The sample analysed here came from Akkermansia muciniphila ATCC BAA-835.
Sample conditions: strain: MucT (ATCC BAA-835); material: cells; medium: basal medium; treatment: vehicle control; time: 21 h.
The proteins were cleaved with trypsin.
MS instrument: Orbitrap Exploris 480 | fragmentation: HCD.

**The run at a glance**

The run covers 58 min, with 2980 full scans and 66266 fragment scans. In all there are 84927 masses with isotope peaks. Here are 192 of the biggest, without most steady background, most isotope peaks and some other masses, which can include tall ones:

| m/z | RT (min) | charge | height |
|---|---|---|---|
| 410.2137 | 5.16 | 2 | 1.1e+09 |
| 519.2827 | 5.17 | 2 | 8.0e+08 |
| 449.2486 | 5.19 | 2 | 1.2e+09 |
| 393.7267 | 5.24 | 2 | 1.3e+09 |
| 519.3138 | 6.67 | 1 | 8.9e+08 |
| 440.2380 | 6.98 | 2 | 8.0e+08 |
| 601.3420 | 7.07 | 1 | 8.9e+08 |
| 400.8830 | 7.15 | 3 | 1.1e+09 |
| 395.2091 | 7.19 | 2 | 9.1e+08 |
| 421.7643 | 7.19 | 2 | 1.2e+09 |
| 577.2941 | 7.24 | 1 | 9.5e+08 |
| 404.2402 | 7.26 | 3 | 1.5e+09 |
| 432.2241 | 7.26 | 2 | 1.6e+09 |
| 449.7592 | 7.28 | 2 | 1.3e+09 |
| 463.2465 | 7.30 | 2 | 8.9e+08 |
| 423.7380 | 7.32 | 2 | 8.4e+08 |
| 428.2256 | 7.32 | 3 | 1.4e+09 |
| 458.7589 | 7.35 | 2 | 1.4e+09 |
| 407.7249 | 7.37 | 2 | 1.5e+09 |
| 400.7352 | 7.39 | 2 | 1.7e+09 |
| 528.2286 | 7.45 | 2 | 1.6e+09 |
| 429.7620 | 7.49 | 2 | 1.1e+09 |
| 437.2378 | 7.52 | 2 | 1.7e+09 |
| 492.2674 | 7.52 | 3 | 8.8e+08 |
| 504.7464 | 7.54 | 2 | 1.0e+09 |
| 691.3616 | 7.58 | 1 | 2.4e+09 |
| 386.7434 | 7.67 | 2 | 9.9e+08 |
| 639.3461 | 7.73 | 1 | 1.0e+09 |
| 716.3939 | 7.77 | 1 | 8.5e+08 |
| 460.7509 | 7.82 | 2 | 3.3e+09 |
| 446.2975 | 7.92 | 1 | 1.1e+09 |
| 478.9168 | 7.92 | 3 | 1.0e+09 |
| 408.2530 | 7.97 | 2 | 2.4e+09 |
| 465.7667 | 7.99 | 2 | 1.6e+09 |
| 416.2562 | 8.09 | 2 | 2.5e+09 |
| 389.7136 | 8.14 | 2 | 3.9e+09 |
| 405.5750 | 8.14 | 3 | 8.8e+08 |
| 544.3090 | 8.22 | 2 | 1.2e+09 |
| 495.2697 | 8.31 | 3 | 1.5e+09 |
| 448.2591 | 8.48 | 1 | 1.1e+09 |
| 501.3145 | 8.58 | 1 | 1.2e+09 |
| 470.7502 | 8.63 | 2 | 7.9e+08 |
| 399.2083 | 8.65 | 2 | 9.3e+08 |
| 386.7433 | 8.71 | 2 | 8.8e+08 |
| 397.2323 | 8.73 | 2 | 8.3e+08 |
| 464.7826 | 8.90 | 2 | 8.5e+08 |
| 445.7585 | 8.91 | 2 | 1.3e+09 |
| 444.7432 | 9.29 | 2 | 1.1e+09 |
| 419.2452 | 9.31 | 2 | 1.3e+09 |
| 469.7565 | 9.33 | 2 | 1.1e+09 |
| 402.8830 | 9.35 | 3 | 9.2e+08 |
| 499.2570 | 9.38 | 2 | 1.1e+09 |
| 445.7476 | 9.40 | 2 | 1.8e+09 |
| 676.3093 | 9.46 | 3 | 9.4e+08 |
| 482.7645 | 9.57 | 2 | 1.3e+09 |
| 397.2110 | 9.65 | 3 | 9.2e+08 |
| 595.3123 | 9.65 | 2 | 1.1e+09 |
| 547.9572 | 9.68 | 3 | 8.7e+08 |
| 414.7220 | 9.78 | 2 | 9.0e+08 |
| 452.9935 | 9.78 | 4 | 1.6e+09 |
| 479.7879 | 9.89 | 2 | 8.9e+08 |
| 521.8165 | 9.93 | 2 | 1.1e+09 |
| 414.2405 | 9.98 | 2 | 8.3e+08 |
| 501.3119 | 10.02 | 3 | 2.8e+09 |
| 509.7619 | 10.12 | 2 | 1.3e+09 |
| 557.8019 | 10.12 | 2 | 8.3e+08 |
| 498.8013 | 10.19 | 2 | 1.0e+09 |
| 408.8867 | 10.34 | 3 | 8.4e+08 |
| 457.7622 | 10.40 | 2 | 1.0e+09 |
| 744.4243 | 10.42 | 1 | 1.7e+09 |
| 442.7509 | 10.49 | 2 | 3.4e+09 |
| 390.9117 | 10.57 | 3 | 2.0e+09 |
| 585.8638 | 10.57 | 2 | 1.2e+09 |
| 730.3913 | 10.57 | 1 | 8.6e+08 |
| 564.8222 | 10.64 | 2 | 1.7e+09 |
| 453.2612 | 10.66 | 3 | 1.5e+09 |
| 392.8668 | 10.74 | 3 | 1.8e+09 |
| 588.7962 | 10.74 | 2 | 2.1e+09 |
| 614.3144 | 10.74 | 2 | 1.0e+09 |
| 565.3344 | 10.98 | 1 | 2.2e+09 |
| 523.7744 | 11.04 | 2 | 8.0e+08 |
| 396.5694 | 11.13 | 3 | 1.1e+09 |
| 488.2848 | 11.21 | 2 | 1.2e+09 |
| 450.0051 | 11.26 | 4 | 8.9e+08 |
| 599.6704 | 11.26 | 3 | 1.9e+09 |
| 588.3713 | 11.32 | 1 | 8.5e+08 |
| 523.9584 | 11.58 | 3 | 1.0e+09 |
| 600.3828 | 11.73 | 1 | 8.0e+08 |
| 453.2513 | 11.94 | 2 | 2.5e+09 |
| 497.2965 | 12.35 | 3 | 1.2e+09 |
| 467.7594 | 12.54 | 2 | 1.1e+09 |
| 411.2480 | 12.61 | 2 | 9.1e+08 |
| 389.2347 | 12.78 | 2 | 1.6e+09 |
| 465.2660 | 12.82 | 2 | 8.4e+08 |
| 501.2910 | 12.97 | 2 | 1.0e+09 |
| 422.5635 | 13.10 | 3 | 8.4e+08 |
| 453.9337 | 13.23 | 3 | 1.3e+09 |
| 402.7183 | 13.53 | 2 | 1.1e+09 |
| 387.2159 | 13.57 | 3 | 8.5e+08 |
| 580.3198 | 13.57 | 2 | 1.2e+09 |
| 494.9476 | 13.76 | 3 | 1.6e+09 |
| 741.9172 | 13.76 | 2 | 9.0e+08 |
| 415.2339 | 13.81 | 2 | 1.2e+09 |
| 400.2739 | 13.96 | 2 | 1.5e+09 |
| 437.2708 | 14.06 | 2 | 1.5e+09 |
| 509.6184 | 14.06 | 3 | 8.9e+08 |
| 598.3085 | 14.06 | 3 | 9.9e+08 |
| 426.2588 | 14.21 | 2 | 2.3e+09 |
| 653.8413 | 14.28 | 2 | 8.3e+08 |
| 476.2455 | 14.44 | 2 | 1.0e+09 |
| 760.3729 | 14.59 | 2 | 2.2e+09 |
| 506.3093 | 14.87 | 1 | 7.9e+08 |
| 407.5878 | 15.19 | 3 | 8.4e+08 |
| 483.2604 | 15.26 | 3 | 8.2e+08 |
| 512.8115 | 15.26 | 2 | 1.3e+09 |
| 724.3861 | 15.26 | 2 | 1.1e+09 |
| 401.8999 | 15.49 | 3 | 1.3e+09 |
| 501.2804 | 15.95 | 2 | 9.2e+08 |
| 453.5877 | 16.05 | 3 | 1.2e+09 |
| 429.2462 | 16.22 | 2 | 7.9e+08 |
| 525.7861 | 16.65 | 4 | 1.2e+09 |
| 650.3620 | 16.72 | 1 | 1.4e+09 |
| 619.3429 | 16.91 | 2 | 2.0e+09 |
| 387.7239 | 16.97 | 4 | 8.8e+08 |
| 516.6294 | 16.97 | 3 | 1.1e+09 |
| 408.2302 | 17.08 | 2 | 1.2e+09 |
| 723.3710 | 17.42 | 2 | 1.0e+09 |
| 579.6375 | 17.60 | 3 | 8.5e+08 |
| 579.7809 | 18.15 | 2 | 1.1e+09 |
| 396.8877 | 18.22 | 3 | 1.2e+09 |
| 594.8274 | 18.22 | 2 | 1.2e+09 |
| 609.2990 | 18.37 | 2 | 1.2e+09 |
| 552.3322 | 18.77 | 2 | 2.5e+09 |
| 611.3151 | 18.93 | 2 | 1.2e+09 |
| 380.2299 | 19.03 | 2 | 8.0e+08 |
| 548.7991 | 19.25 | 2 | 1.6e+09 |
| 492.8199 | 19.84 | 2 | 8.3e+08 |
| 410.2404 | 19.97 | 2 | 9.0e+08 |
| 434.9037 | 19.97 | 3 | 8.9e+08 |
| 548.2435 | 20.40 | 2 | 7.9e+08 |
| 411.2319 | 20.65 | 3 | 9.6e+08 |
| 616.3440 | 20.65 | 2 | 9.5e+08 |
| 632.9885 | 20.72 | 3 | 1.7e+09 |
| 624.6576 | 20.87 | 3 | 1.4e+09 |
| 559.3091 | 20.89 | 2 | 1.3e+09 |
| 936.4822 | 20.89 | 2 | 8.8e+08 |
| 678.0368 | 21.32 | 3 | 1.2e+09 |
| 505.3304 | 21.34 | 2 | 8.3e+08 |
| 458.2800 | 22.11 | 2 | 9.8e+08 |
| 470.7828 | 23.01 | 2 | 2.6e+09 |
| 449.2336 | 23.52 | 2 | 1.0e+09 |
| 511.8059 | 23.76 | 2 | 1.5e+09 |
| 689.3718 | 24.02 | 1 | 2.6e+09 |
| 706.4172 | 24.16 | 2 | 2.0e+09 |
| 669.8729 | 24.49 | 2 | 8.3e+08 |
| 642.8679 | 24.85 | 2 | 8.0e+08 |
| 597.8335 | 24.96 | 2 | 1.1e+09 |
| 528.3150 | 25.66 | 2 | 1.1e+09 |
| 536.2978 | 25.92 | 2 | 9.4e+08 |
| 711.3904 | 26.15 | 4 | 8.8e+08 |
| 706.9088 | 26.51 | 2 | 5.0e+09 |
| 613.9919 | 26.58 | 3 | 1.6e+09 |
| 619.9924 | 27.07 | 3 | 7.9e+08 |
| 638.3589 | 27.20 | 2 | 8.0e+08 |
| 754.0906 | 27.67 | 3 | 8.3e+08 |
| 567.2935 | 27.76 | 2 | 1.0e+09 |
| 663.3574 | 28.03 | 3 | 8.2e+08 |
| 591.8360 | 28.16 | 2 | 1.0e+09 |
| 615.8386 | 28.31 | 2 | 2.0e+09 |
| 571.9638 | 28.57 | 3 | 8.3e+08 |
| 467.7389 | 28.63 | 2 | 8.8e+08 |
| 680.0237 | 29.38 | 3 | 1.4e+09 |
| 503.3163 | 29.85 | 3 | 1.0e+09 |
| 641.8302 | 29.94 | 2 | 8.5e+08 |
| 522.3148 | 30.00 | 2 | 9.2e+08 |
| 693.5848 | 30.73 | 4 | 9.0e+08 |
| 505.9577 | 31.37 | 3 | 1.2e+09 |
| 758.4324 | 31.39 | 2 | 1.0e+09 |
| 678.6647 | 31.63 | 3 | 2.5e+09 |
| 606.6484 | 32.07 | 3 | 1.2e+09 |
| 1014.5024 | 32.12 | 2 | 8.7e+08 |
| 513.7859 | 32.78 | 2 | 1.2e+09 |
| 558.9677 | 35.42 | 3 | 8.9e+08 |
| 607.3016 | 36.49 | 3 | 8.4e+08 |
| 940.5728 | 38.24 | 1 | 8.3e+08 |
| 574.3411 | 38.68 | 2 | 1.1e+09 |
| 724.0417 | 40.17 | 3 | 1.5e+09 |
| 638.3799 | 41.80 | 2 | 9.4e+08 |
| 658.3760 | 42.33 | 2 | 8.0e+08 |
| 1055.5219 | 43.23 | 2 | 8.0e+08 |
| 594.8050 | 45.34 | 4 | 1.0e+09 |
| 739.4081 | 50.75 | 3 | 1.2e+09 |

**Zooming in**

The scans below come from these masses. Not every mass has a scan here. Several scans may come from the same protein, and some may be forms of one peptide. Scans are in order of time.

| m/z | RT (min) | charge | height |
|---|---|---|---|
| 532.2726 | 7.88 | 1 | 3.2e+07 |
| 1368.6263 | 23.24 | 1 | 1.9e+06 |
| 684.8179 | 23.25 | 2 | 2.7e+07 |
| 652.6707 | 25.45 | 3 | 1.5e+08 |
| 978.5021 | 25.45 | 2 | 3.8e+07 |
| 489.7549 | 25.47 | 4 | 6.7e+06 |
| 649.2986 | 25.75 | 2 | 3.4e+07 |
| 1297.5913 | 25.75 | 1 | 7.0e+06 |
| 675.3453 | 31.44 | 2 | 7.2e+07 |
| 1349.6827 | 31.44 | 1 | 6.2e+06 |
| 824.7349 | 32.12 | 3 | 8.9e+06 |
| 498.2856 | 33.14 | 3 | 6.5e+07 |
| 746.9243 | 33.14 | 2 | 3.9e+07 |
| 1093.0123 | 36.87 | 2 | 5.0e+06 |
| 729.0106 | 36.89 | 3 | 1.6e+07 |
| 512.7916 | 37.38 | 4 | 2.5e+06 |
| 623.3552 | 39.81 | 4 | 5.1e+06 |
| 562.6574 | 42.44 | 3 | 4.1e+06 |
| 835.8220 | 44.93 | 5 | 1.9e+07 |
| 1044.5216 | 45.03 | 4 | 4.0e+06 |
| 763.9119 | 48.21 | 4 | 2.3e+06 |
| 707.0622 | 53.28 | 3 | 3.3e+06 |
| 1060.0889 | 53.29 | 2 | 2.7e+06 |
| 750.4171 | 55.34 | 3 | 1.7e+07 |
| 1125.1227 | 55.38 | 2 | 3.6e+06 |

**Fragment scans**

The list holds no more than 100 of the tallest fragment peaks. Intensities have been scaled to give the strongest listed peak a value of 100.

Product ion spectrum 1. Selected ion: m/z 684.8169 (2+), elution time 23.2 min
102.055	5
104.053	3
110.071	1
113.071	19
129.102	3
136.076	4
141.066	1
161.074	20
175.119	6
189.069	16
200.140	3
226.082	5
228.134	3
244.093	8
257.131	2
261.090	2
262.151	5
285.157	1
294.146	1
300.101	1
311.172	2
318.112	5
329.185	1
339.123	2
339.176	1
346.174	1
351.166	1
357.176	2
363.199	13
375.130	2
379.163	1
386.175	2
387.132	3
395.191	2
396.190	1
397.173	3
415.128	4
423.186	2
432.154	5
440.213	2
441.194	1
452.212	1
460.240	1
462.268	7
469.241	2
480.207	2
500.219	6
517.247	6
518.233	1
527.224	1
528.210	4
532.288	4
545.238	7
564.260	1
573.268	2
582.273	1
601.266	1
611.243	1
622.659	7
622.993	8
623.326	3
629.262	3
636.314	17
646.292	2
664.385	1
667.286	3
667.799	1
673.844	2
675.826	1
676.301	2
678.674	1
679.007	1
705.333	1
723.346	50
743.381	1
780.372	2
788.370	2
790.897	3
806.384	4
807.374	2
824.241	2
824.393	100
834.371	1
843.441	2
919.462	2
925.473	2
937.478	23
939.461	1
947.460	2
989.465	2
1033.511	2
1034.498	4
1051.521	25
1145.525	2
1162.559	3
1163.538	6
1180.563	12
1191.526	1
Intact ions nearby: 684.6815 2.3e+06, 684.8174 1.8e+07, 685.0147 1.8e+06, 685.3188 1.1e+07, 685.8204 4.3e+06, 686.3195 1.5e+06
Assignments:
y1+ 175.119
y2+ 262.151
y3+ 363.199
y4+ 462.268
y5+ 636.314
y6+ 723.346
y7+ 824.393
y8+ 937.478
y8++ 469.241
y9+ 1051.521
y10+ 1180.563
b2+ 189.069
b3+ 318.112
b4+ 432.154
b5+ 545.238
b6+ 646.292
y3-NH3+ 346.174
y6-H2O+ 705.333
y7-H2O+ 806.384
y7-NH3+ 807.374
y8-H2O+ 919.462
y8-H2O++ 460.240
y9-H2O+ 1033.511
y9-NH3+ 1034.498
y10-H2O+ 1162.559
y10-NH3+ 1163.538
y10-NH3++ 582.273
b3-H2O+ 300.101
b4-NH3+ 415.128
b5-H2O+ 527.224
b5-NH3+ 528.210
b6-NH3+ 629.262
a2+ 161.074
a5+ 517.247
precursor-NH3++ 676.301
int NL-CO 200.140
int EN-H2O 226.082
int NL 228.134
int EN 244.093
int ME 261.090
int ENL 357.176
int MEN 375.130
E immonium 102.055
M immonium 104.053
Suggested sequence: GMENLTSC(pam)VTSR [high, 90%]
Source protein: Tetratricopeptide TPR_2 repeat protein (Amuc_0544, B2UP12)

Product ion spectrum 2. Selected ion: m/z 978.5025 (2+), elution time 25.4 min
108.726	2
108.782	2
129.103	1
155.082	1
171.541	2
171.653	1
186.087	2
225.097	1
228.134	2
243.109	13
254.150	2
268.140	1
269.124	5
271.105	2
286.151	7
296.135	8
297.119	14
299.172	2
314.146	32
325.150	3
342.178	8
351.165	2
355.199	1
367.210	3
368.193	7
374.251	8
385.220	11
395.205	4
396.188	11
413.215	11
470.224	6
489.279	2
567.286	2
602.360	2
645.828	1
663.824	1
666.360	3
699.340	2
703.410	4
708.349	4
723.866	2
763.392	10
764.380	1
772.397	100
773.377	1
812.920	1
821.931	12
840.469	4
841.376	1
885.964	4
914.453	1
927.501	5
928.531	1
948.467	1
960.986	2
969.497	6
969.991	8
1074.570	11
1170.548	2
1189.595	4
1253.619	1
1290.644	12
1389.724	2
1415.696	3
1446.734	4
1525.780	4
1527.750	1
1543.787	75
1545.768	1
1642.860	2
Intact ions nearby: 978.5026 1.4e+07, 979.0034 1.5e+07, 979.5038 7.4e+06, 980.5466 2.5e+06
Assignments:
y3+ 374.251
y4+ 489.279
y5+ 602.360
y6+ 703.410
y7+ 840.469
y8+ 927.501
y9+ 1074.570
y10+ 1189.595
y11+ 1290.644
y11++ 645.828
y12+ 1389.724
y13+ 1446.734
y13++ 723.866
y14+ 1543.787
y14++ 772.397
y15+ 1642.860
y15++ 821.931
y17++ 885.964
b2+ 186.087
b3+ 243.109
b4+ 314.146
b5+ 413.215
b7+ 567.286
b8+ 666.360
y1-H2O+ 129.103
y14-H2O+ 1525.780
y14-H2O++ 763.392
y15-H2O++ 812.920
b3-H2O+ 225.097
b4-H2O+ 296.135
b4-NH3+ 297.119
b5-H2O+ 395.205
b5-NH3+ 396.188
a4+ 286.151
a5+ 385.220
precursor-H2O++ 969.497
precursor-NH3++ 969.991
int PG 155.082
int GAV 228.134
int VPG 254.150
int NGAV 342.178
int PGVT 355.199
int PGVTD 470.224
Suggested sequence: ANGAVPGVTDFSHTLDRAK [very high, 99%]
Source protein: Tetratricopeptide TPR_2 repeat protein (Amuc_0544, B2UP12)

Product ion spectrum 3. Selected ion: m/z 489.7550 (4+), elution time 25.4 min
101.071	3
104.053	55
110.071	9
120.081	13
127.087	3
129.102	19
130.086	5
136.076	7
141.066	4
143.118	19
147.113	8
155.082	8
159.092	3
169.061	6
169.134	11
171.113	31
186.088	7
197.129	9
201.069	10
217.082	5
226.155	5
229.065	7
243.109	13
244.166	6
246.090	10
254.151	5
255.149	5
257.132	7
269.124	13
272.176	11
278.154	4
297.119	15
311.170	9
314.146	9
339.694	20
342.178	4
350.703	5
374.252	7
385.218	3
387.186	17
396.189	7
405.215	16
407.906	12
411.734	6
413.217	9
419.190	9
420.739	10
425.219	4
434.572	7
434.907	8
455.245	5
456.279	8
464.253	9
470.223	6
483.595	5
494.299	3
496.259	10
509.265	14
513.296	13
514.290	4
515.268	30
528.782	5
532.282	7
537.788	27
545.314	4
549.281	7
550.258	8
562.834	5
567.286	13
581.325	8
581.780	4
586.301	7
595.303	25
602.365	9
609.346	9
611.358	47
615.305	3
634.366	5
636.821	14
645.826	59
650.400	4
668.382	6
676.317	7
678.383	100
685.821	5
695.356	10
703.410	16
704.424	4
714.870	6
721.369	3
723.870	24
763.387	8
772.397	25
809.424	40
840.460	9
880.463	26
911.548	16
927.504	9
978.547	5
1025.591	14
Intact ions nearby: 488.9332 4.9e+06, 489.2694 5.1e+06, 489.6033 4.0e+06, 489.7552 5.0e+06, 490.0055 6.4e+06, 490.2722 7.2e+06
The same neutral mass as scan 2, at another charge and at about the same time. The peaks in common include scan 2's y3+, y5+, y6+, y7+, y8+, y11++, y13++ and y14++.
Assignments:
y1+ 147.113
y3+ 374.252
y5+ 602.365
y6+ 703.410
y7+ 840.460
y7++ 420.739
y8+ 927.504
y8++ 464.253
y9++ 537.788
y10++ 595.303
y11++ 645.826
y12++ 695.356
y13++ 723.870
y14++ 772.397
y14+++ 515.268
b2+ 186.088
b3+ 243.109
b4+ 314.146
b5+ 413.217
b7+ 567.286
y1-H2O+ 129.102
y1-NH3+ 130.086
y7-H2O++ 411.734
y8-H2O++ 455.245
y9-H2O++ 528.782
y10-H2O++ 586.301
y11-H2O++ 636.821
y13-H2O++ 714.870
y14-H2O++ 763.387
b2-NH3+ 169.061
b4-NH3+ 297.119
b5-NH3+ 396.189
b7-H2O+ 549.281
b7-NH3+ 550.258
a5+ 385.218
int VPG 254.151
int NGAV 342.178
int PGVTD 470.223
H immonium 110.071
F immonium 120.081
Suggested sequence: ANGAVPGVTDFSHTLDRAK [very high, 99%]
Source protein: Tetratricopeptide TPR_2 repeat protein (Amuc_0544, B2UP12)
Probable second peptide in the scan: VAMPSAYLK (2+, m/z 490.27): b2+ 171.113, y4+ 494.299, y5+ 581.325, y6+ 678.383, y7+ 809.424, y8+ 880.463

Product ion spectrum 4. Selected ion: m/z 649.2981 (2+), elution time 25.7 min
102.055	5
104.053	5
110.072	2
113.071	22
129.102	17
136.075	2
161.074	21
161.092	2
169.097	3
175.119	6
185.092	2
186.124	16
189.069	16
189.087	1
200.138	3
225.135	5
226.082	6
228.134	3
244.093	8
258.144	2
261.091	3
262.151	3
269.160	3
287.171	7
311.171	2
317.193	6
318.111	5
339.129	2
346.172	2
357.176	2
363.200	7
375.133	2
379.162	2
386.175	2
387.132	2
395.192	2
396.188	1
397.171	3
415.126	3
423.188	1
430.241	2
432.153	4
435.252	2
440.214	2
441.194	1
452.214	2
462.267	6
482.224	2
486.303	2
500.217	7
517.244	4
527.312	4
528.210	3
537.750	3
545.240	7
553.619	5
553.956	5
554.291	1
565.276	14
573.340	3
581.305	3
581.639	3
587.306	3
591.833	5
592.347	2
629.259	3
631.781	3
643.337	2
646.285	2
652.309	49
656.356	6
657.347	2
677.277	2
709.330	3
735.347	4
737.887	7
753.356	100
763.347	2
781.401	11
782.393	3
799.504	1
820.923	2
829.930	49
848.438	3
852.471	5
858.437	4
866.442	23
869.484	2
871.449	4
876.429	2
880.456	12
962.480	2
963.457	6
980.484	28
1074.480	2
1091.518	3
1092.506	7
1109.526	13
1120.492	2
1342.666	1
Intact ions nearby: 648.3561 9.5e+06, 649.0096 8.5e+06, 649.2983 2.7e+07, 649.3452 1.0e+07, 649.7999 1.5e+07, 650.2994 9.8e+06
Relative to scan 1, this peptide measures about 71.04 Da lighter. Recurring here: that scan's b3+, b4+, b5+, b6+, y1+, y2+, y3+ and y4+. Shifted by that mass: that scan's y5+ to 565.276, y6+ to 652.309, y7+ to 753.356, y8+ to 866.442, y9+ to 980.484.
Assignments:
y1+ 175.119
y2+ 262.151
y3+ 363.200
y4+ 462.267
y5+ 565.276
y6+ 652.309
y7+ 753.356
y8+ 866.442
y9+ 980.484
y10+ 1109.526
b2+ 189.069
b3+ 318.111
b4+ 432.153
b5+ 545.240
b6+ 646.285
y3-NH3+ 346.172
y7-H2O+ 735.347
y8-H2O+ 848.438
y9-H2O+ 962.480
y9-NH3+ 963.457
y10-H2O+ 1091.518
y10-NH3+ 1092.506
b4-NH3+ 415.126
b5-NH3+ 528.210
b6-NH3+ 629.259
a2+ 161.074
a5+ 517.244
int TS-CO 161.092
int TS 189.087
int NL-CO 200.138
int EN-H2O 226.082
int NL 228.134
int EN 244.093
int ME 261.091
int ENL 357.176
int MEN 375.133
E immonium 102.055
M immonium 104.053
Suggested sequence: GMENLTSCVTSR [very high, 99%]
Source protein: Tetratricopeptide TPR_2 repeat protein (Amuc_0544, B2UP12)

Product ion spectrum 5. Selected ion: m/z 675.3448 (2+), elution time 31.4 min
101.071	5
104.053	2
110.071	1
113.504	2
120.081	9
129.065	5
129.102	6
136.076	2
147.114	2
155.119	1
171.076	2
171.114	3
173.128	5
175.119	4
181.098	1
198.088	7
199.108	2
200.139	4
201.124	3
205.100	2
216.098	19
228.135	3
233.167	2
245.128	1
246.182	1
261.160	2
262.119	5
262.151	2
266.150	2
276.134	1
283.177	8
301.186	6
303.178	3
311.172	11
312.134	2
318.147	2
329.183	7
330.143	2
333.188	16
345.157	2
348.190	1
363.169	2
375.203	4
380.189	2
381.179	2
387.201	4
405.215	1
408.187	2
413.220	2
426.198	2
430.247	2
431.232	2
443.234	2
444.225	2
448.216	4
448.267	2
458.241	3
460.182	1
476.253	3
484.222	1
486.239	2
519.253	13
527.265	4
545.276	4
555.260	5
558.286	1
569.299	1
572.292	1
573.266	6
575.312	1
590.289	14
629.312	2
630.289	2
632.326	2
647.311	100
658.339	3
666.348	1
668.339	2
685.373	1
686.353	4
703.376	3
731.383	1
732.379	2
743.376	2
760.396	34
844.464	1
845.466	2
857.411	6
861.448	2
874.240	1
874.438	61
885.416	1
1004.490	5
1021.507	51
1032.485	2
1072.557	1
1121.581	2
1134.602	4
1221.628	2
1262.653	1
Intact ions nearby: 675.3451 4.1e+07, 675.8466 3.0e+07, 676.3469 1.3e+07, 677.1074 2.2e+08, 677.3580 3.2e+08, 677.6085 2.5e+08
Assignments:
y1+ 175.119
y2+ 262.151
y3+ 333.188
y4+ 448.216
y5+ 519.253
y7+ 647.311
y9+ 874.438
y10+ 1021.507
y11+ 1134.602
y12+ 1221.628
b2+ 129.065
b3+ 216.098
b4+ 329.183
b5+ 476.253
b6+ 590.289
b7+ 703.376
b8+ 760.396
y2-NH3+ 245.128
y7-NH3+ 630.289
y9-NH3+ 857.411
y10-NH3+ 1004.490
b3-H2O+ 198.088
b4-H2O+ 311.172
b5-H2O+ 458.241
b6-NH3+ 573.266
b7-H2O+ 685.373
b7-NH3+ 686.353
b8-NH3+ 743.376
a2+ 101.071
a4+ 301.186
precursor-H2O++ 666.348
int LG 171.114
int SL-CO 173.128
int NL-CO 200.139
int SL 201.124
int NL 228.135
int LF-CO 233.167
int LF 261.160
int FN 262.119
int SLF 348.190
int LFN 375.203
F immonium 120.081
Suggested sequence: GASLFNLGAADASR [very high, 99%]
Source protein: Tetratricopeptide TPR_2 repeat protein (Amuc_0544, B2UP12)

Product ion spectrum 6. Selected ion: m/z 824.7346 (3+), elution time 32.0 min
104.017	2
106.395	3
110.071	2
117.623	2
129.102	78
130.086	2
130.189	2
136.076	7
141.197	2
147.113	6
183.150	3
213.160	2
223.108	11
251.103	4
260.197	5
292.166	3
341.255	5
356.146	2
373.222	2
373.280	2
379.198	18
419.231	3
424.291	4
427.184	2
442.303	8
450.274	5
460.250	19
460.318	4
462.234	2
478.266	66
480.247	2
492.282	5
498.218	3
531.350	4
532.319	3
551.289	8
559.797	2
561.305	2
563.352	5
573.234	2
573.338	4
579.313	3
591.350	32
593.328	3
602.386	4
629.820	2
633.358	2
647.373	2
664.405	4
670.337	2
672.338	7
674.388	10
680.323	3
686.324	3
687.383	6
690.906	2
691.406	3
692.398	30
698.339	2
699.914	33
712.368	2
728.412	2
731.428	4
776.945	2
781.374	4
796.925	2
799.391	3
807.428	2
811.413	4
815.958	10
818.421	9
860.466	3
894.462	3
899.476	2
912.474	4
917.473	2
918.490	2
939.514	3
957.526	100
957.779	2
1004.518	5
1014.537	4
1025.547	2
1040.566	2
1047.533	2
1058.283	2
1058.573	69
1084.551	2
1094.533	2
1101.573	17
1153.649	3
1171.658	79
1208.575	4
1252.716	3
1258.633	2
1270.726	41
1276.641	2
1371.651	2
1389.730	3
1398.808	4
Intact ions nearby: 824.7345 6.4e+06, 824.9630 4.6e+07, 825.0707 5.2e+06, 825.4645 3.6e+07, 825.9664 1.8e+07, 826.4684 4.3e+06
Assignments:
y3+ 373.222
y4+ 460.250
y5+ 573.338
y6+ 687.383
y7+ 818.421
y8+ 917.473
y9+ 1004.518
y10+ 1101.573
y10++ 551.289
b9+ 1094.533
b10+ 1208.575
b11+ 1371.651
b11++ 686.324
y8-H2O+ 899.476
y10-NH3+ 1084.551
b5-H2O+ 573.234
Y immonium 136.076
Suggested sequence: C(pam)SETVKFVENYPSVMNISPTR [very low, 35%]; none of these [moderate, 65%]
Source protein: Tetratricopeptide TPR_2 repeat protein (Amuc_0544, B2UP12), if the peptide is right

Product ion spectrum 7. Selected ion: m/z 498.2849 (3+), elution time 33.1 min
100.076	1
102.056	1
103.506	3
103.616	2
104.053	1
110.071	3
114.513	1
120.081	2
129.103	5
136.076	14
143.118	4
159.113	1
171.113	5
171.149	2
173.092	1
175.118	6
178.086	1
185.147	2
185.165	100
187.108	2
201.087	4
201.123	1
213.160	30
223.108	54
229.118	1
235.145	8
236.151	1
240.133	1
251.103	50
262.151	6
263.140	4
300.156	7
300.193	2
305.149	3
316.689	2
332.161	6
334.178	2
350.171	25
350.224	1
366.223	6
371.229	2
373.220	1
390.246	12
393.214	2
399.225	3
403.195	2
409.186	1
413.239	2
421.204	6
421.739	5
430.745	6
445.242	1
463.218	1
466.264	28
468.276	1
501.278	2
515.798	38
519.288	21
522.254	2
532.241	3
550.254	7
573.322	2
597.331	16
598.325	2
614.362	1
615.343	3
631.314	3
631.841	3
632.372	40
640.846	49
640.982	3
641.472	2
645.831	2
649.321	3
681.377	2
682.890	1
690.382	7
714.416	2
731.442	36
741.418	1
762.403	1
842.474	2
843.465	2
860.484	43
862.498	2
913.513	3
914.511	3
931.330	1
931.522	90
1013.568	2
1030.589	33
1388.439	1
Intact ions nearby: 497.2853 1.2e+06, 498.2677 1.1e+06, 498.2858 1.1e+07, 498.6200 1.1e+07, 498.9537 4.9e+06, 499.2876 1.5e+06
Assignments:
y1+ 175.118
y2+ 262.151
y3+ 390.246
y4+ 519.288
y5+ 632.372
y5++ 316.689
y6+ 731.442
y6++ 366.223
y7+ 860.484
y7++ 430.745
y8+ 931.522
y8++ 466.264
y9+ 1030.589
y9++ 515.798
y10++ 597.331
y11++ 640.846
y12++ 690.382
b2+ 213.160
b3+ 300.193
b7+ 762.403
y3-NH3+ 373.220
y4-H2O+ 501.278
y5-H2O+ 614.362
y6-NH3+ 714.416
y7-H2O+ 842.474
y7-H2O++ 421.739
y8-H2O+ 913.513
y9-NH3+ 1013.568
y11-H2O++ 631.841
y12-H2O++ 681.377
b4-H2O+ 445.242
b8-H2O+ 843.465
a2+ 185.165
int VA-CO 143.118
int VS-CO 159.113
int VA 171.113
int AE-CO 173.092
int VS 187.108
int AE 201.087
int EV-CO 201.123
int SY-CO 223.108
int EV 229.118
int YV-CO 235.145
int SY 251.103
int YV 263.140
int VAE 300.156
int VSY-H2O 332.161
int YVA 334.178
int VSY 350.171
int LEK 371.229
int VAEV 399.225
int AEVL 413.239
int YVAE 463.218
E immonium 102.056
Y immonium 136.076
Suggested sequence: LVSYVAEVLEKSR [very high, 99%]
Source protein: Tetratricopeptide TPR_2 repeat protein (Amuc_0544, B2UP12)

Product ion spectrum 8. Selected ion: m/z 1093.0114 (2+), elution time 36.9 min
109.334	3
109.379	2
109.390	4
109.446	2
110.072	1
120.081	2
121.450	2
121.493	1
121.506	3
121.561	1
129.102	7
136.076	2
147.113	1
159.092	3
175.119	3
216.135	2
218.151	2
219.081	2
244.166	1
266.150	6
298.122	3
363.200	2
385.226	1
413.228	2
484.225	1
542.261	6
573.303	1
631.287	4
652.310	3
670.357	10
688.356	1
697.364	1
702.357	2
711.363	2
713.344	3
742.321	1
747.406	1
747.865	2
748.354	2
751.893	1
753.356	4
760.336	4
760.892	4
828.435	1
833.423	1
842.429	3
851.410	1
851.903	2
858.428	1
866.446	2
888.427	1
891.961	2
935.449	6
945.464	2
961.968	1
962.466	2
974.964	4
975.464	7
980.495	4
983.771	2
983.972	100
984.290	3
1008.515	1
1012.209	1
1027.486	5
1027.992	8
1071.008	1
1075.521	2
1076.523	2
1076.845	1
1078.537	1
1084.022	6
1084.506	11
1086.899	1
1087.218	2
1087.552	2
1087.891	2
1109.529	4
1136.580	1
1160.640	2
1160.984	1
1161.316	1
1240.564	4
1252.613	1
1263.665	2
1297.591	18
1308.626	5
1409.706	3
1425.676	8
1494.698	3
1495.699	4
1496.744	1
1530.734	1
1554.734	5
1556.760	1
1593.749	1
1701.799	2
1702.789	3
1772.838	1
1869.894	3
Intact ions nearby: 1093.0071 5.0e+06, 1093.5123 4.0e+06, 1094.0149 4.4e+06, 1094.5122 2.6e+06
Relative to scan 4, the neutral mass is about 887.43 Da heavier. Recurring here: that scan's y1+, y3+, y6+, y7+, y8+, y9+ and y10+.
Assignments:
y1+ 175.119
y3+ 363.200
y6+ 652.310
y7+ 753.356
y8+ 866.446
y9+ 980.495
y10+ 1109.529
y11+ 1240.564
y12+ 1297.591
y13+ 1425.676
y13++ 713.344
y14+ 1554.734
y15+ 1701.799
y15++ 851.410
y16+ 1772.838
y17+ 1869.894
y17++ 935.449
y18++ 983.972
y19++ 1027.486
b2+ 219.081
b5+ 484.225
b6+ 631.287
b7+ 760.336
b8+ 888.427
b9+ 945.464
y9-H2O+ 962.466
y18-H2O++ 974.964
y18-NH3++ 975.464
b3-H2O+ 298.122
b7-H2O+ 742.321
precursor-H2O++ 1084.022
precursor-NH3++ 1084.506
int PPA 266.150
int PPAFE 542.261
int PAFEK 573.303
int PPAFEK 670.357
F immonium 120.081
y19++ iso1 1027.992
y15+ iso1 1702.789
Suggested sequence: MSPPAFEKGMENLTSCVTSR [very high, 99%]
Source protein: Tetratricopeptide TPR_2 repeat protein (Amuc_0544, B2UP12)

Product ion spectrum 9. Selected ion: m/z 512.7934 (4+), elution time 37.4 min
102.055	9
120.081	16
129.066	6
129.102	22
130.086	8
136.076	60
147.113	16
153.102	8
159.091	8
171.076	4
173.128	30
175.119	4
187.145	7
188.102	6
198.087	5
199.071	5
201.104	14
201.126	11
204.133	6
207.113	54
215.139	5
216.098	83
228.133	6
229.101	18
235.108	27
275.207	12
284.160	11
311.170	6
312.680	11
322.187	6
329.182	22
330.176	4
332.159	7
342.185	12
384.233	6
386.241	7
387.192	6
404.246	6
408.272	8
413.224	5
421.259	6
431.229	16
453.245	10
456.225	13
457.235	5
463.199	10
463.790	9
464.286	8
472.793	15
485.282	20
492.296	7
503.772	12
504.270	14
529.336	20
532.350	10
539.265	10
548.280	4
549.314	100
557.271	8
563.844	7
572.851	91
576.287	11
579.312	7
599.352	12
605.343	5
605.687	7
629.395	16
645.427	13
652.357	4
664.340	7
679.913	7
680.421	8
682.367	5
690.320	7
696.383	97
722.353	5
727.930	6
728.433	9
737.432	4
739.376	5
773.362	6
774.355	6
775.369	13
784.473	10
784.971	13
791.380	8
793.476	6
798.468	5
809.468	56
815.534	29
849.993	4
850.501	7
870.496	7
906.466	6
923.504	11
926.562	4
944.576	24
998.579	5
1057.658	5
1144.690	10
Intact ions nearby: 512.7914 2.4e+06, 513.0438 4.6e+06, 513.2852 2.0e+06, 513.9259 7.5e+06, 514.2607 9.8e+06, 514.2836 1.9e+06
Assignments:
y1+ 147.113
y2+ 275.207
y3+ 404.246
y4+ 532.350
y5+ 645.427
y7+ 815.534
y7++ 408.272
y8+ 944.576
y8++ 472.793
y9+ 1057.658
y9++ 529.336
y10+ 1144.690
y10++ 572.851
y11++ 629.395
y12++ 679.913
y14++ 793.476
y16+++ 605.343
b2+ 235.108
b3+ 332.159
b4+ 463.199
b5+ 576.287
b6+ 690.320
b7+ 791.380
y1-H2O+ 129.102
y1-NH3+ 130.086
y3-H2O+ 386.241
y8-H2O+ 926.562
y8-H2O++ 463.790
y8-NH3++ 464.286
y10-H2O++ 563.844
y13-H2O++ 727.930
y13-NH3++ 728.433
y14-H2O++ 784.473
y14-NH3++ 784.971
y15-H2O++ 849.993
b7-H2O+ 773.362
b7-NH3+ 774.355
a2+ 207.113
int TL-CO 187.145
int PM-CO 201.104
int TL 215.139
int LN 228.133
int PM 229.101
int PML 342.185
int APML 413.224
int PMLN 456.225
int PMLNT 557.271
E immonium 102.055
Y immonium 136.076
y15-H2O++ iso1 850.501
Suggested sequence: YAPMLNTLSLEGLLKEKK [very high, 99%]
Source protein: Tetratricopeptide TPR_2 repeat protein (Amuc_0544, B2UP12)
Probable second peptide in the scan: TNLFGAVFR (2+, m/z 512.78): y1+ 175.119, b2+ 216.098, y2+ 322.187, b3+ 329.182, y4+ 492.296, y5+ 549.314, y6+ 696.383, y7+ 809.468, y8+ 923.504

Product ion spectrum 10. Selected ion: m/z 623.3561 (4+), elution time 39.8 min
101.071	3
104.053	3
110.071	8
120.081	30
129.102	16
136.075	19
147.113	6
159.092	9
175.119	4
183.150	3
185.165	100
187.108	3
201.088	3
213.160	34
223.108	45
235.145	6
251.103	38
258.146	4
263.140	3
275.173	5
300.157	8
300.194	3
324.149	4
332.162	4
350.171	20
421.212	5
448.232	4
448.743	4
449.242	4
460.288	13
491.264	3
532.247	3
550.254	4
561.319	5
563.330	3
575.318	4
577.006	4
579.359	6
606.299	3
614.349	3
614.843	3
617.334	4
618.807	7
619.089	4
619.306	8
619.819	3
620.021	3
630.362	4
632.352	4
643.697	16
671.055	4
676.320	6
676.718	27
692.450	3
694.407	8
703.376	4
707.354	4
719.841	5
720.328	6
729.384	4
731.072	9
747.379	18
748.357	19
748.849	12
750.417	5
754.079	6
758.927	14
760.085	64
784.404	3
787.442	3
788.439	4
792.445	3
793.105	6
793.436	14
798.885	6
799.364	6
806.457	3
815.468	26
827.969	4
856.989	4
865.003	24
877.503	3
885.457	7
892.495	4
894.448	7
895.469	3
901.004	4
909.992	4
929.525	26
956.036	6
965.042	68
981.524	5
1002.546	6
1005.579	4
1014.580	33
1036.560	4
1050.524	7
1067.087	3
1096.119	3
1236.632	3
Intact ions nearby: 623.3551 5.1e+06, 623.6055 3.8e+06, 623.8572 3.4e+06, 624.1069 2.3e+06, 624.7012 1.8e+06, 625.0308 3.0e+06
Against scan 7, this peptide measures about 997.56 Da heavier. The peaks in common include scan 7's b2+ and b3+. Moved by the same mass, divided by the ion's charge: that scan's y5++ to 815.468 (y14++ here), y6++ to 865.003 (y15++ here), y8++ to 965.042 (y17++ here), y9++ to 1014.580 (y18++ here), y10++ to 1096.119 (y19++ here).
Assignments:
y1+ 147.113
y2+ 275.173
y4+ 460.288
y5+ 575.318
y6+ 703.376
y11++ 630.362
y12++ 694.407
y13++ 758.927
y14++ 815.468
y15++ 865.003
y15+++ 577.006
y16+++ 620.021
y17++ 965.042
y17+++ 643.697
y18++ 1014.580
y18+++ 676.718
y19++ 1096.119
y19+++ 731.072
y20+++ 760.085
y21+++ 793.105
b2+ 213.160
b3+ 300.194
y1-H2O+ 129.102
y2-NH3+ 258.146
y13-NH3++ 750.417
y14-H2O++ 806.457
y17-H2O++ 956.036
y18-H2O++ 1005.579
a2+ 185.165
precursor-NH3++++ 619.089
int VS 187.108
int AE 201.088
int SY-CO 223.108
int YV-CO 235.145
int SY 251.103
int YV 263.140
int VAE 300.157
int VSY-H2O 332.162
int VSY 350.171
int SYVA 421.212
int VSYV 449.242
Q immonium 101.071
Y immonium 136.075
y21+++ iso1 793.436
Suggested sequence: LVSYVAEVLEKSRSLLQDGKQK [very high, 99%]
Source protein: Tetratricopeptide TPR_2 repeat protein (Amuc_0544, B2UP12)

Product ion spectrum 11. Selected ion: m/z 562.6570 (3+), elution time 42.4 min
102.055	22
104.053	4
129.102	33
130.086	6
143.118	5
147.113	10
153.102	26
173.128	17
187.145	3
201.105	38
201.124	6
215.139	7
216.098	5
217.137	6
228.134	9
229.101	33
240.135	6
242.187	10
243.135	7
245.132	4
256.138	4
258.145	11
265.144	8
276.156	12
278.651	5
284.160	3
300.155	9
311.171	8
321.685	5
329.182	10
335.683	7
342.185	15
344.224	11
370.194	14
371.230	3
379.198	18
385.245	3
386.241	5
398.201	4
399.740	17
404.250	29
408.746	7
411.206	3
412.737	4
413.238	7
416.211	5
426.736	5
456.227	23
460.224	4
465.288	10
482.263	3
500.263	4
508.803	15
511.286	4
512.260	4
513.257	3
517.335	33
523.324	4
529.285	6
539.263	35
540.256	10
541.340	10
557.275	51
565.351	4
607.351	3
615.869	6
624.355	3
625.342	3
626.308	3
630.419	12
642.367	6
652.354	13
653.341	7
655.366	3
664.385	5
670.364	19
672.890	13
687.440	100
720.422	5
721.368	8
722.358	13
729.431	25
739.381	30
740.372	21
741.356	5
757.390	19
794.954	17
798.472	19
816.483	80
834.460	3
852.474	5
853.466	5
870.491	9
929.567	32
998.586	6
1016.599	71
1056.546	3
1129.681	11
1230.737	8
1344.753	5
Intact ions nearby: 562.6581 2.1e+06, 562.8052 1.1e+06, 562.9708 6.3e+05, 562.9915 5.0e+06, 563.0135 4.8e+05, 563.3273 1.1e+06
Assignments:
y1+ 147.113
y2+ 276.156
y3+ 404.250
y4+ 517.335
y5+ 630.419
y6+ 687.440
y6++ 344.224
y7+ 816.483
y7++ 408.746
y8+ 929.567
y8++ 465.288
y9+ 1016.599
y9++ 508.803
y10+ 1129.681
y10++ 565.351
y11+ 1230.737
y11++ 615.869
y12++ 672.890
y13++ 729.431
y14++ 794.954
b2+ 229.101
b3+ 342.185
b4+ 456.227
b5+ 557.275
b6+ 670.364
b7+ 757.390
b10+ 1056.546
y1-H2O+ 129.102
y1-NH3+ 130.086
y2-H2O+ 258.145
y3-H2O+ 386.241
y7-H2O+ 798.472
y7-H2O++ 399.740
y9-H2O+ 998.586
y11-NH3++ 607.351
y13-H2O++ 720.422
b5-H2O+ 539.263
b6-H2O+ 652.354
b7-H2O+ 739.381
b7-NH3+ 740.372
a2+ 201.105
a6+ 642.367
int LS-CO 173.128
int TL-CO 187.145
int LS 201.124
int TL 215.139
int NT 216.098
int ML-CO 217.137
int LN 228.134
int LK 242.187
int LE 243.135
int ML 245.132
int LEG 300.155
int LNT-H2O 311.171
int LNT 329.182
int LKE 371.230
int LEGL 413.238
int NTLS 416.211
int MLNT 460.224
E immonium 102.055
M immonium 104.053
Suggested sequence: PMLNTLSLEGLLKEK [very high, 99%]
Source protein: Tetratricopeptide TPR_2 repeat protein (Amuc_0544, B2UP12)

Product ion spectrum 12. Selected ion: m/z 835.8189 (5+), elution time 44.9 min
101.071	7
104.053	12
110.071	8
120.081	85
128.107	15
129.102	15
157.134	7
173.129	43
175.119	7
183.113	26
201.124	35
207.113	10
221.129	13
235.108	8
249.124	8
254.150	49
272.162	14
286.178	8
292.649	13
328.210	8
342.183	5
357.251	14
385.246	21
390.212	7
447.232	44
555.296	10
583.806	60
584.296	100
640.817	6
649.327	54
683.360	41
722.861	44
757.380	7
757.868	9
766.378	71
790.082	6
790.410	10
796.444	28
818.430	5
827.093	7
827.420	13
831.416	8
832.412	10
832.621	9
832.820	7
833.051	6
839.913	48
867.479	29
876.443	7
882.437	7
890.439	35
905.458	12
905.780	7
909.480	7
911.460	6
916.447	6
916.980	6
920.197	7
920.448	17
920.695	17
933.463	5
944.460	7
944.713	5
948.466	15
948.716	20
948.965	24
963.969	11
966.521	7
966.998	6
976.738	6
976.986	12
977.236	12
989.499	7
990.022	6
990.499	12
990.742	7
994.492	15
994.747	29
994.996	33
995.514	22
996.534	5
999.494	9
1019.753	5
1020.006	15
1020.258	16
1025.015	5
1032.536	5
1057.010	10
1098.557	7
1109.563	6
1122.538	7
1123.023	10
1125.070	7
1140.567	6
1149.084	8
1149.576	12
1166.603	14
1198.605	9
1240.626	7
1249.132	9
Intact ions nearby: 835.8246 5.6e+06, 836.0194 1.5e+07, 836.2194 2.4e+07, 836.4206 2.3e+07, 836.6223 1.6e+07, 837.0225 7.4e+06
Assignments:
y1+ 175.119
y3+ 390.212
y4+ 447.232
y5+ 584.296
y5++ 292.649
y6+ 683.360
y6++ 342.183
y7+ 796.444
y8+ 867.479
y10++ 555.296
y11+ 1166.603
y11++ 583.806
y12++ 649.327
y13++ 722.861
y14++ 766.378
y15++ 839.913
y16++ 890.439
y17++ 963.969
y18++ 999.494
y19++ 1057.010
b2+ 201.124
b3+ 272.162
b4+ 385.246
b16++ 916.980
b17++ 966.521
b20++ 1125.070
b21++ 1198.605
b22++ 1249.132
y11-NH3+ 1149.576
y12-NH3++ 640.817
y14-H2O++ 757.380
y14-NH3++ 757.868
b2-H2O+ 183.113
b3-H2O+ 254.150
b22-NH3++ 1240.626
a2+ 173.129
a4+ 357.251
precursor-NH3^5 832.412
int FS-CO 207.113
int FT-CO 221.129
int FS 235.108
int FT 249.124
int TAL 286.178
Q immonium 101.071
M immonium 104.053
H immonium 110.071
F immonium 120.081
Suggested sequence: VTALIDQFNKMKEEGKVMDAFTFSFMGNQALVHGSQR [very high, 99%]
Source protein: Tetratricopeptide TPR_2 repeat protein (Amuc_0544, B2UP12)

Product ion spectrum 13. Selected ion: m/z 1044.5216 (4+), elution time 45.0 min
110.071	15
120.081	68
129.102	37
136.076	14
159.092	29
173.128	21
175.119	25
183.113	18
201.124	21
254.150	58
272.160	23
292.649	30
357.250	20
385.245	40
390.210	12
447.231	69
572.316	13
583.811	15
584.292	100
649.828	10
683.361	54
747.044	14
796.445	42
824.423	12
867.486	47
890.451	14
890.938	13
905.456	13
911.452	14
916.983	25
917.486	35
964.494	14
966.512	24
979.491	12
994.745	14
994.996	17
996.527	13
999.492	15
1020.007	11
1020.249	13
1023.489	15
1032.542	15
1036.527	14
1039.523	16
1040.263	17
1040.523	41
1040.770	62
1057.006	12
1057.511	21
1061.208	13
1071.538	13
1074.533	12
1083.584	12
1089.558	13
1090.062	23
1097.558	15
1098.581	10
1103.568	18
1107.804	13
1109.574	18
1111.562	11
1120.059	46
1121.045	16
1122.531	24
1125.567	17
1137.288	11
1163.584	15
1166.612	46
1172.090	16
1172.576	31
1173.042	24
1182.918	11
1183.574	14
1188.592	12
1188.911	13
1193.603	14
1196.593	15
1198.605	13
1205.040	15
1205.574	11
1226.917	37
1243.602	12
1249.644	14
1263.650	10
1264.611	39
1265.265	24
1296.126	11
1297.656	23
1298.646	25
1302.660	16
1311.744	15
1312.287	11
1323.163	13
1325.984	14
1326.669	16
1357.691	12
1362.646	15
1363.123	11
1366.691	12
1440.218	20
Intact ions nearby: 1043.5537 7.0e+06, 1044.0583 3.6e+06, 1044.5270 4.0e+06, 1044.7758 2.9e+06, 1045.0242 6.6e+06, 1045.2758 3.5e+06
Same neutral mass as scan 12, at another charge and at about the same time. The peaks in common include that scan's y6+, y7+, y8+, y11+, y11++, y16++, y18++ and y19++.
Assignments:
y1+ 175.119
y3+ 390.210
y4+ 447.231
y5+ 584.292
y5++ 292.649
y6+ 683.361
y7+ 796.445
y8+ 867.486
y10+ 1109.574
y11+ 1166.612
y11++ 583.811
y12+ 1297.656
y16++ 890.451
y18++ 999.492
y19++ 1057.006
y20++ 1122.531
y23++ 1264.611
b2+ 201.124
b3+ 272.160
b4+ 385.245
b14++ 824.423
b16++ 916.983
b17++ 966.512
b19++ 1089.558
b21++ 1198.605
b33+++ 1243.602
b2-H2O+ 183.113
b3-H2O+ 254.150
a2+ 173.128
a4+ 357.250
precursor-NH3++++ 1040.263
H immonium 110.071
F immonium 120.081
b16++ iso1 917.486
y19++ iso1 1057.511
b19++ iso1 1090.062
Suggested sequence: VTALIDQFNKMKEEGKVMDAFTFSFMGNQALVHGSQR [very high, 99%]
Source protein: Tetratricopeptide TPR_2 repeat protein (Amuc_0544, B2UP12)

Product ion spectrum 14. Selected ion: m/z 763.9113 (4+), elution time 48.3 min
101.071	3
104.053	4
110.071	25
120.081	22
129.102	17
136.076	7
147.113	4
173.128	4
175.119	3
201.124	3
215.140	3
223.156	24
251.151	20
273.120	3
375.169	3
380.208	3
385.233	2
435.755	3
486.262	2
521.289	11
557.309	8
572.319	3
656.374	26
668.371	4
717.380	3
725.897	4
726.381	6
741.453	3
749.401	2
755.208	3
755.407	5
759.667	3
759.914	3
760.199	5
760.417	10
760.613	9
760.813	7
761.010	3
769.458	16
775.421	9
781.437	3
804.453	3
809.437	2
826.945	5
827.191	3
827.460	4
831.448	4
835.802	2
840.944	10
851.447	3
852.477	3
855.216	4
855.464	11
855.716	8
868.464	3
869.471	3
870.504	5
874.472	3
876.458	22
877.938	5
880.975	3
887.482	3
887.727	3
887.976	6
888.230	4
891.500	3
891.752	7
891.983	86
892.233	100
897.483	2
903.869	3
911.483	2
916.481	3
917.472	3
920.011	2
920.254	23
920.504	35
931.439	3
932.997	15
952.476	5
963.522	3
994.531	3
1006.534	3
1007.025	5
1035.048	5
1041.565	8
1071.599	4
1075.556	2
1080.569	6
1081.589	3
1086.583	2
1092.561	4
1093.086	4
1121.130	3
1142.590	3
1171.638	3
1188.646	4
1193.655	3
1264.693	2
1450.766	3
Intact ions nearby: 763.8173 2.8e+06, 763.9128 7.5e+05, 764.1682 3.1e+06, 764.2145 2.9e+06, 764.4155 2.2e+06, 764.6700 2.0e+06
Assignments:
y1+ 147.113
y9+ 952.476
y10+ 1080.569
y11+ 1193.655
y12+ 1264.693
y13++ 668.371
y14+ 1450.766
y15++ 775.421
y16++ 840.944
y17++ 876.458
y18++ 932.997
y19++ 1006.534
y20++ 1035.048
y22++ 1142.590
b4+ 486.262
b5+ 557.309
b6+ 656.374
b7+ 769.458
b7++ 385.233
b8+ 870.504
b8++ 435.755
b10+ 1041.565
b10++ 521.289
b11+ 1188.646
y1-H2O+ 129.102
y14-NH3++ 717.380
b21-NH3++ 1093.086
int TNG 273.120
M immonium 104.053
F immonium 120.081
Suggested sequence: RITDAVITNGFLAMVDAAIKTGKCSETVK [very high, 99%]
Source protein: Tetratricopeptide TPR_2 repeat protein (Amuc_0544, B2UP12)

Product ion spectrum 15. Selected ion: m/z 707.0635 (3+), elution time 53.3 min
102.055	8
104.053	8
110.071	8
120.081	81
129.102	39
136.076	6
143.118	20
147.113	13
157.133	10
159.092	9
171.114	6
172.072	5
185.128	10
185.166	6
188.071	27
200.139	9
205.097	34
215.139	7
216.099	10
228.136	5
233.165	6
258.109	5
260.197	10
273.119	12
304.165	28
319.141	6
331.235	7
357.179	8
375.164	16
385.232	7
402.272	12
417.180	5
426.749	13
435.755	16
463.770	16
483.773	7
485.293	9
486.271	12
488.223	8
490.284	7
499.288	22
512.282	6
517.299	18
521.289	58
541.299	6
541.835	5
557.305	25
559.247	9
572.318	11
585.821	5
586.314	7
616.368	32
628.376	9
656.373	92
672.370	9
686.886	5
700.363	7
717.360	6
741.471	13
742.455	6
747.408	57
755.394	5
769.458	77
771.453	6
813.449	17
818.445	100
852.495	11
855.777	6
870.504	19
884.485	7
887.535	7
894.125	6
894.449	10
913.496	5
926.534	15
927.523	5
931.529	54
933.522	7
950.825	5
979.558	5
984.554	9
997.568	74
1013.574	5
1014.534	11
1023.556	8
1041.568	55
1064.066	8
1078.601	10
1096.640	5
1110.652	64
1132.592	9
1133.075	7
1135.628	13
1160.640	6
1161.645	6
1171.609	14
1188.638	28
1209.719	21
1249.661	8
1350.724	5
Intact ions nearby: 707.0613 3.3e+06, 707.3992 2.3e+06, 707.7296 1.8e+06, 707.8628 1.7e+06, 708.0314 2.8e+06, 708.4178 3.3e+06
Against scan 14, the neutral mass is about 933.45 Da lighter. Recurring here: that scan's b7+, b7++, b8+, b8++, b10+, b10++, b11+ and y1+.
Assignments:
y1+ 147.113
y2+ 260.197
y3+ 331.235
y4+ 402.272
y5+ 517.299
y6+ 616.368
y7+ 747.408
y8+ 818.445
y9+ 931.529
y10+ 1078.601
y11+ 1135.628
y12+ 1249.661
y13+ 1350.724
b4+ 486.271
b5+ 557.305
b6+ 656.373
b7+ 769.458
b7++ 385.232
b8+ 870.504
b8++ 435.755
b9+ 984.554
b10+ 1041.568
b10++ 521.289
b11+ 1188.638
b13++ 686.886
y1-H2O+ 129.102
y5-H2O+ 499.288
b8-H2O+ 852.495
b8-H2O++ 426.749
b9-H2O++ 483.773
b10-H2O+ 1023.556
b10-H2O++ 512.282
b11-NH3+ 1171.609
b11-H2O++ 585.821
b11-NH3++ 586.314
a6+ 628.376
a10+ 1013.574
a11+ 1160.640
int AV-CO 143.118
int LA-CO 157.133
int AV 171.114
int NG 172.072
int LA 185.128
int IT 215.139
int TN 216.099
int DAA 258.109
int TNG 273.119
int NGF 319.141
int VDAA 357.179
int AMVD 417.180
M immonium 104.053
F immonium 120.081
a11+ iso1 1161.645
Suggested sequence: RITDAVITNGFLAMVDAAIK [high, 90%]
Source protein: Tetratricopeptide TPR_2 repeat protein (Amuc_0544, B2UP12)
Probable second peptide in the scan: KQSIGGELLALVW (2+, m/z 707.41): y1+ 205.097, y2+ 304.165, b7+ 700.363, b8+ 813.449, b9+ 926.534, b10+ 997.568, b11+ 1110.652, b12+ 1209.719

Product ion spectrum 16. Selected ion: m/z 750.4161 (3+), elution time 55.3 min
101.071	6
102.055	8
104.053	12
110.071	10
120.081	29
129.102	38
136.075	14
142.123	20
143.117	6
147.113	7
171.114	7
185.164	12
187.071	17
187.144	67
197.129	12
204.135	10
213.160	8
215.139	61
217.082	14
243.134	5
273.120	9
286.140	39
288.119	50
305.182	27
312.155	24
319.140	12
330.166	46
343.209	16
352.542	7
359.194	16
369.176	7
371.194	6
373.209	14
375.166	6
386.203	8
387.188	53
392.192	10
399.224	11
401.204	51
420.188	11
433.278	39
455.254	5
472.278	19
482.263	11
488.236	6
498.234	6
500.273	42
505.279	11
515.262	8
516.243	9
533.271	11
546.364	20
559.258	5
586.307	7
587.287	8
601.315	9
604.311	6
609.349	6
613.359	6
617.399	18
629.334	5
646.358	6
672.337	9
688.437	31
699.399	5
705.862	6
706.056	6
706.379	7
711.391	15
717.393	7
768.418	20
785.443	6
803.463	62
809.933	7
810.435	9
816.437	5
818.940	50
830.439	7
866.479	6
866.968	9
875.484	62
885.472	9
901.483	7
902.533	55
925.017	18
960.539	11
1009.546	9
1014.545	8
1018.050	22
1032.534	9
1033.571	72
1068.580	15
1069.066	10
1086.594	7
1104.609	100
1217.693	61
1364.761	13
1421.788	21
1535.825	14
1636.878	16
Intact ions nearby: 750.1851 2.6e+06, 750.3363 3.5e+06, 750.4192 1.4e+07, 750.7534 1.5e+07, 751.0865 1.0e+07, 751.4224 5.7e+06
Assignments:
y1+ 147.113
y2+ 204.135
y3+ 305.182
y4+ 433.278
y5+ 546.364
y6+ 617.399
y7+ 688.437
y8+ 803.463
y9+ 902.533
y10+ 1033.571
y11+ 1104.609
y12+ 1217.693
y12++ 609.349
y13+ 1364.761
y14+ 1421.788
y14++ 711.391
y15+ 1535.825
y15++ 768.418
y16+ 1636.878
y16++ 818.940
y17++ 875.484
y18++ 925.017
y19++ 960.539
y20++ 1018.050
y21++ 1068.580
b2+ 215.139
b3+ 330.166
b4+ 401.204
b5+ 500.273
b6+ 613.359
b9+ 885.472
b10+ 1032.534
y1-H2O+ 129.102
y11-H2O+ 1086.594
y16-H2O++ 809.933
y17-H2O++ 866.479
y17-NH3++ 866.968
y20-NH3++ 1009.546
b2-H2O+ 197.129
b3-H2O+ 312.155
b5-H2O+ 482.263
b8-H2O+ 810.435
a2+ 187.144
a4+ 373.209
a5+ 472.278
int AV-CO 143.117
int AV 171.114
int VI-CO 185.164
int DA 187.071
int VI 213.160
int TD 217.082
int TNG 273.120
int DAV 286.140
int TDA 288.119
int NGF 319.140
int DAAI 371.194
int ITNG 386.203
int TDAV 387.188
int DAVI 399.224
int TNGF 420.188
M immonium 104.053
F immonium 120.081
Suggested sequence: ITDAVITNGFLAMVDAAIKTGK [very high, 99%]
Source protein: Tetratricopeptide TPR_2 repeat protein (Amuc_0544, B2UP12)

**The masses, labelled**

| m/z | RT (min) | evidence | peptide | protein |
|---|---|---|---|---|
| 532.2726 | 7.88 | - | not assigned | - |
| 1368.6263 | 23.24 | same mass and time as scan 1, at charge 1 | GMENLTSC(pam)VTSR | Tetratricopeptide TPR_2 repeat protein (B2UP12) |
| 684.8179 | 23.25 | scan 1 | GMENLTSC(pam)VTSR | Tetratricopeptide TPR_2 repeat protein (B2UP12) |
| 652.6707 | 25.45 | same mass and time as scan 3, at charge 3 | ANGAVPGVTDFSHTLDRAK | Tetratricopeptide TPR_2 repeat protein (B2UP12) |
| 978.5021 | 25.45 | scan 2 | ANGAVPGVTDFSHTLDRAK | Tetratricopeptide TPR_2 repeat protein (B2UP12) |
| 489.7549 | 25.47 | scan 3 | ANGAVPGVTDFSHTLDRAK | Tetratricopeptide TPR_2 repeat protein (B2UP12) |
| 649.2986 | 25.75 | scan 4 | GMENLTSCVTSR | Tetratricopeptide TPR_2 repeat protein (B2UP12) |
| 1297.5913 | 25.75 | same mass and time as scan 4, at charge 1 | GMENLTSCVTSR | Tetratricopeptide TPR_2 repeat protein (B2UP12) |
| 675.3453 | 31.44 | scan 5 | GASLFNLGAADASR | Tetratricopeptide TPR_2 repeat protein (B2UP12) |
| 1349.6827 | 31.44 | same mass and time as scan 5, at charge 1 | GASLFNLGAADASR | Tetratricopeptide TPR_2 repeat protein (B2UP12) |
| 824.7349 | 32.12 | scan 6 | C(pam)SETVKFVENYPSVMNISPTR (only a guess) | Tetratricopeptide TPR_2 repeat protein (B2UP12), if the peptide is right |
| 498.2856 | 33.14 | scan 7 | LVSYVAEVLEKSR | Tetratricopeptide TPR_2 repeat protein (B2UP12) |
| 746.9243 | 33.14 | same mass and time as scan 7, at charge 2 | LVSYVAEVLEKSR | Tetratricopeptide TPR_2 repeat protein (B2UP12) |
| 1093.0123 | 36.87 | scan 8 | MSPPAFEKGMENLTSCVTSR | Tetratricopeptide TPR_2 repeat protein (B2UP12) |
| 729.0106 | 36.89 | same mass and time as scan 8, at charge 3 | MSPPAFEKGMENLTSCVTSR | Tetratricopeptide TPR_2 repeat protein (B2UP12) |
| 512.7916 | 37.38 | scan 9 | YAPMLNTLSLEGLLKEKK | Tetratricopeptide TPR_2 repeat protein (B2UP12) |
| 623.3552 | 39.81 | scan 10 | LVSYVAEVLEKSRSLLQDGKQK | Tetratricopeptide TPR_2 repeat protein (B2UP12) |
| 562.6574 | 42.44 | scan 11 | PMLNTLSLEGLLKEK | Tetratricopeptide TPR_2 repeat protein (B2UP12) |
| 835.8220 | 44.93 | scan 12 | VTALIDQFNKMKEEGKVMDAFTFSFMGNQALVHGSQR | Tetratricopeptide TPR_2 repeat protein (B2UP12) |
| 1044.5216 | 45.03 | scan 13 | VTALIDQFNKMKEEGKVMDAFTFSFMGNQALVHGSQR | Tetratricopeptide TPR_2 repeat protein (B2UP12) |
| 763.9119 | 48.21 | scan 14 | RITDAVITNGFLAMVDAAIKTGKCSETVK | Tetratricopeptide TPR_2 repeat protein (B2UP12) |
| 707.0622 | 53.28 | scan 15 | RITDAVITNGFLAMVDAAIK | Tetratricopeptide TPR_2 repeat protein (B2UP12) |
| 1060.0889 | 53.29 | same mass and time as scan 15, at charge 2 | RITDAVITNGFLAMVDAAIK | Tetratricopeptide TPR_2 repeat protein (B2UP12) |
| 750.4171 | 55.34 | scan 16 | ITDAVITNGFLAMVDAAIKTGK | Tetratricopeptide TPR_2 repeat protein (B2UP12) |
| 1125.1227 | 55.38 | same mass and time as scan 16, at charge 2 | ITDAVITNGFLAMVDAAIKTGK | Tetratricopeptide TPR_2 repeat protein (B2UP12) |

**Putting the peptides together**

- Scans 1, 2, 3, 4, 5, 7, 8, 9, 10, 11, 12, 13, 14, 15 and 16: 12 peptides of Tetratricopeptide TPR_2 repeat protein (Amuc_0544, B2UP12). These scans cover residues 170-189, 194-222, 245-266, 302-357, 412-429 and 461-474 of its 1077 residues. Scan 6 may belong here too.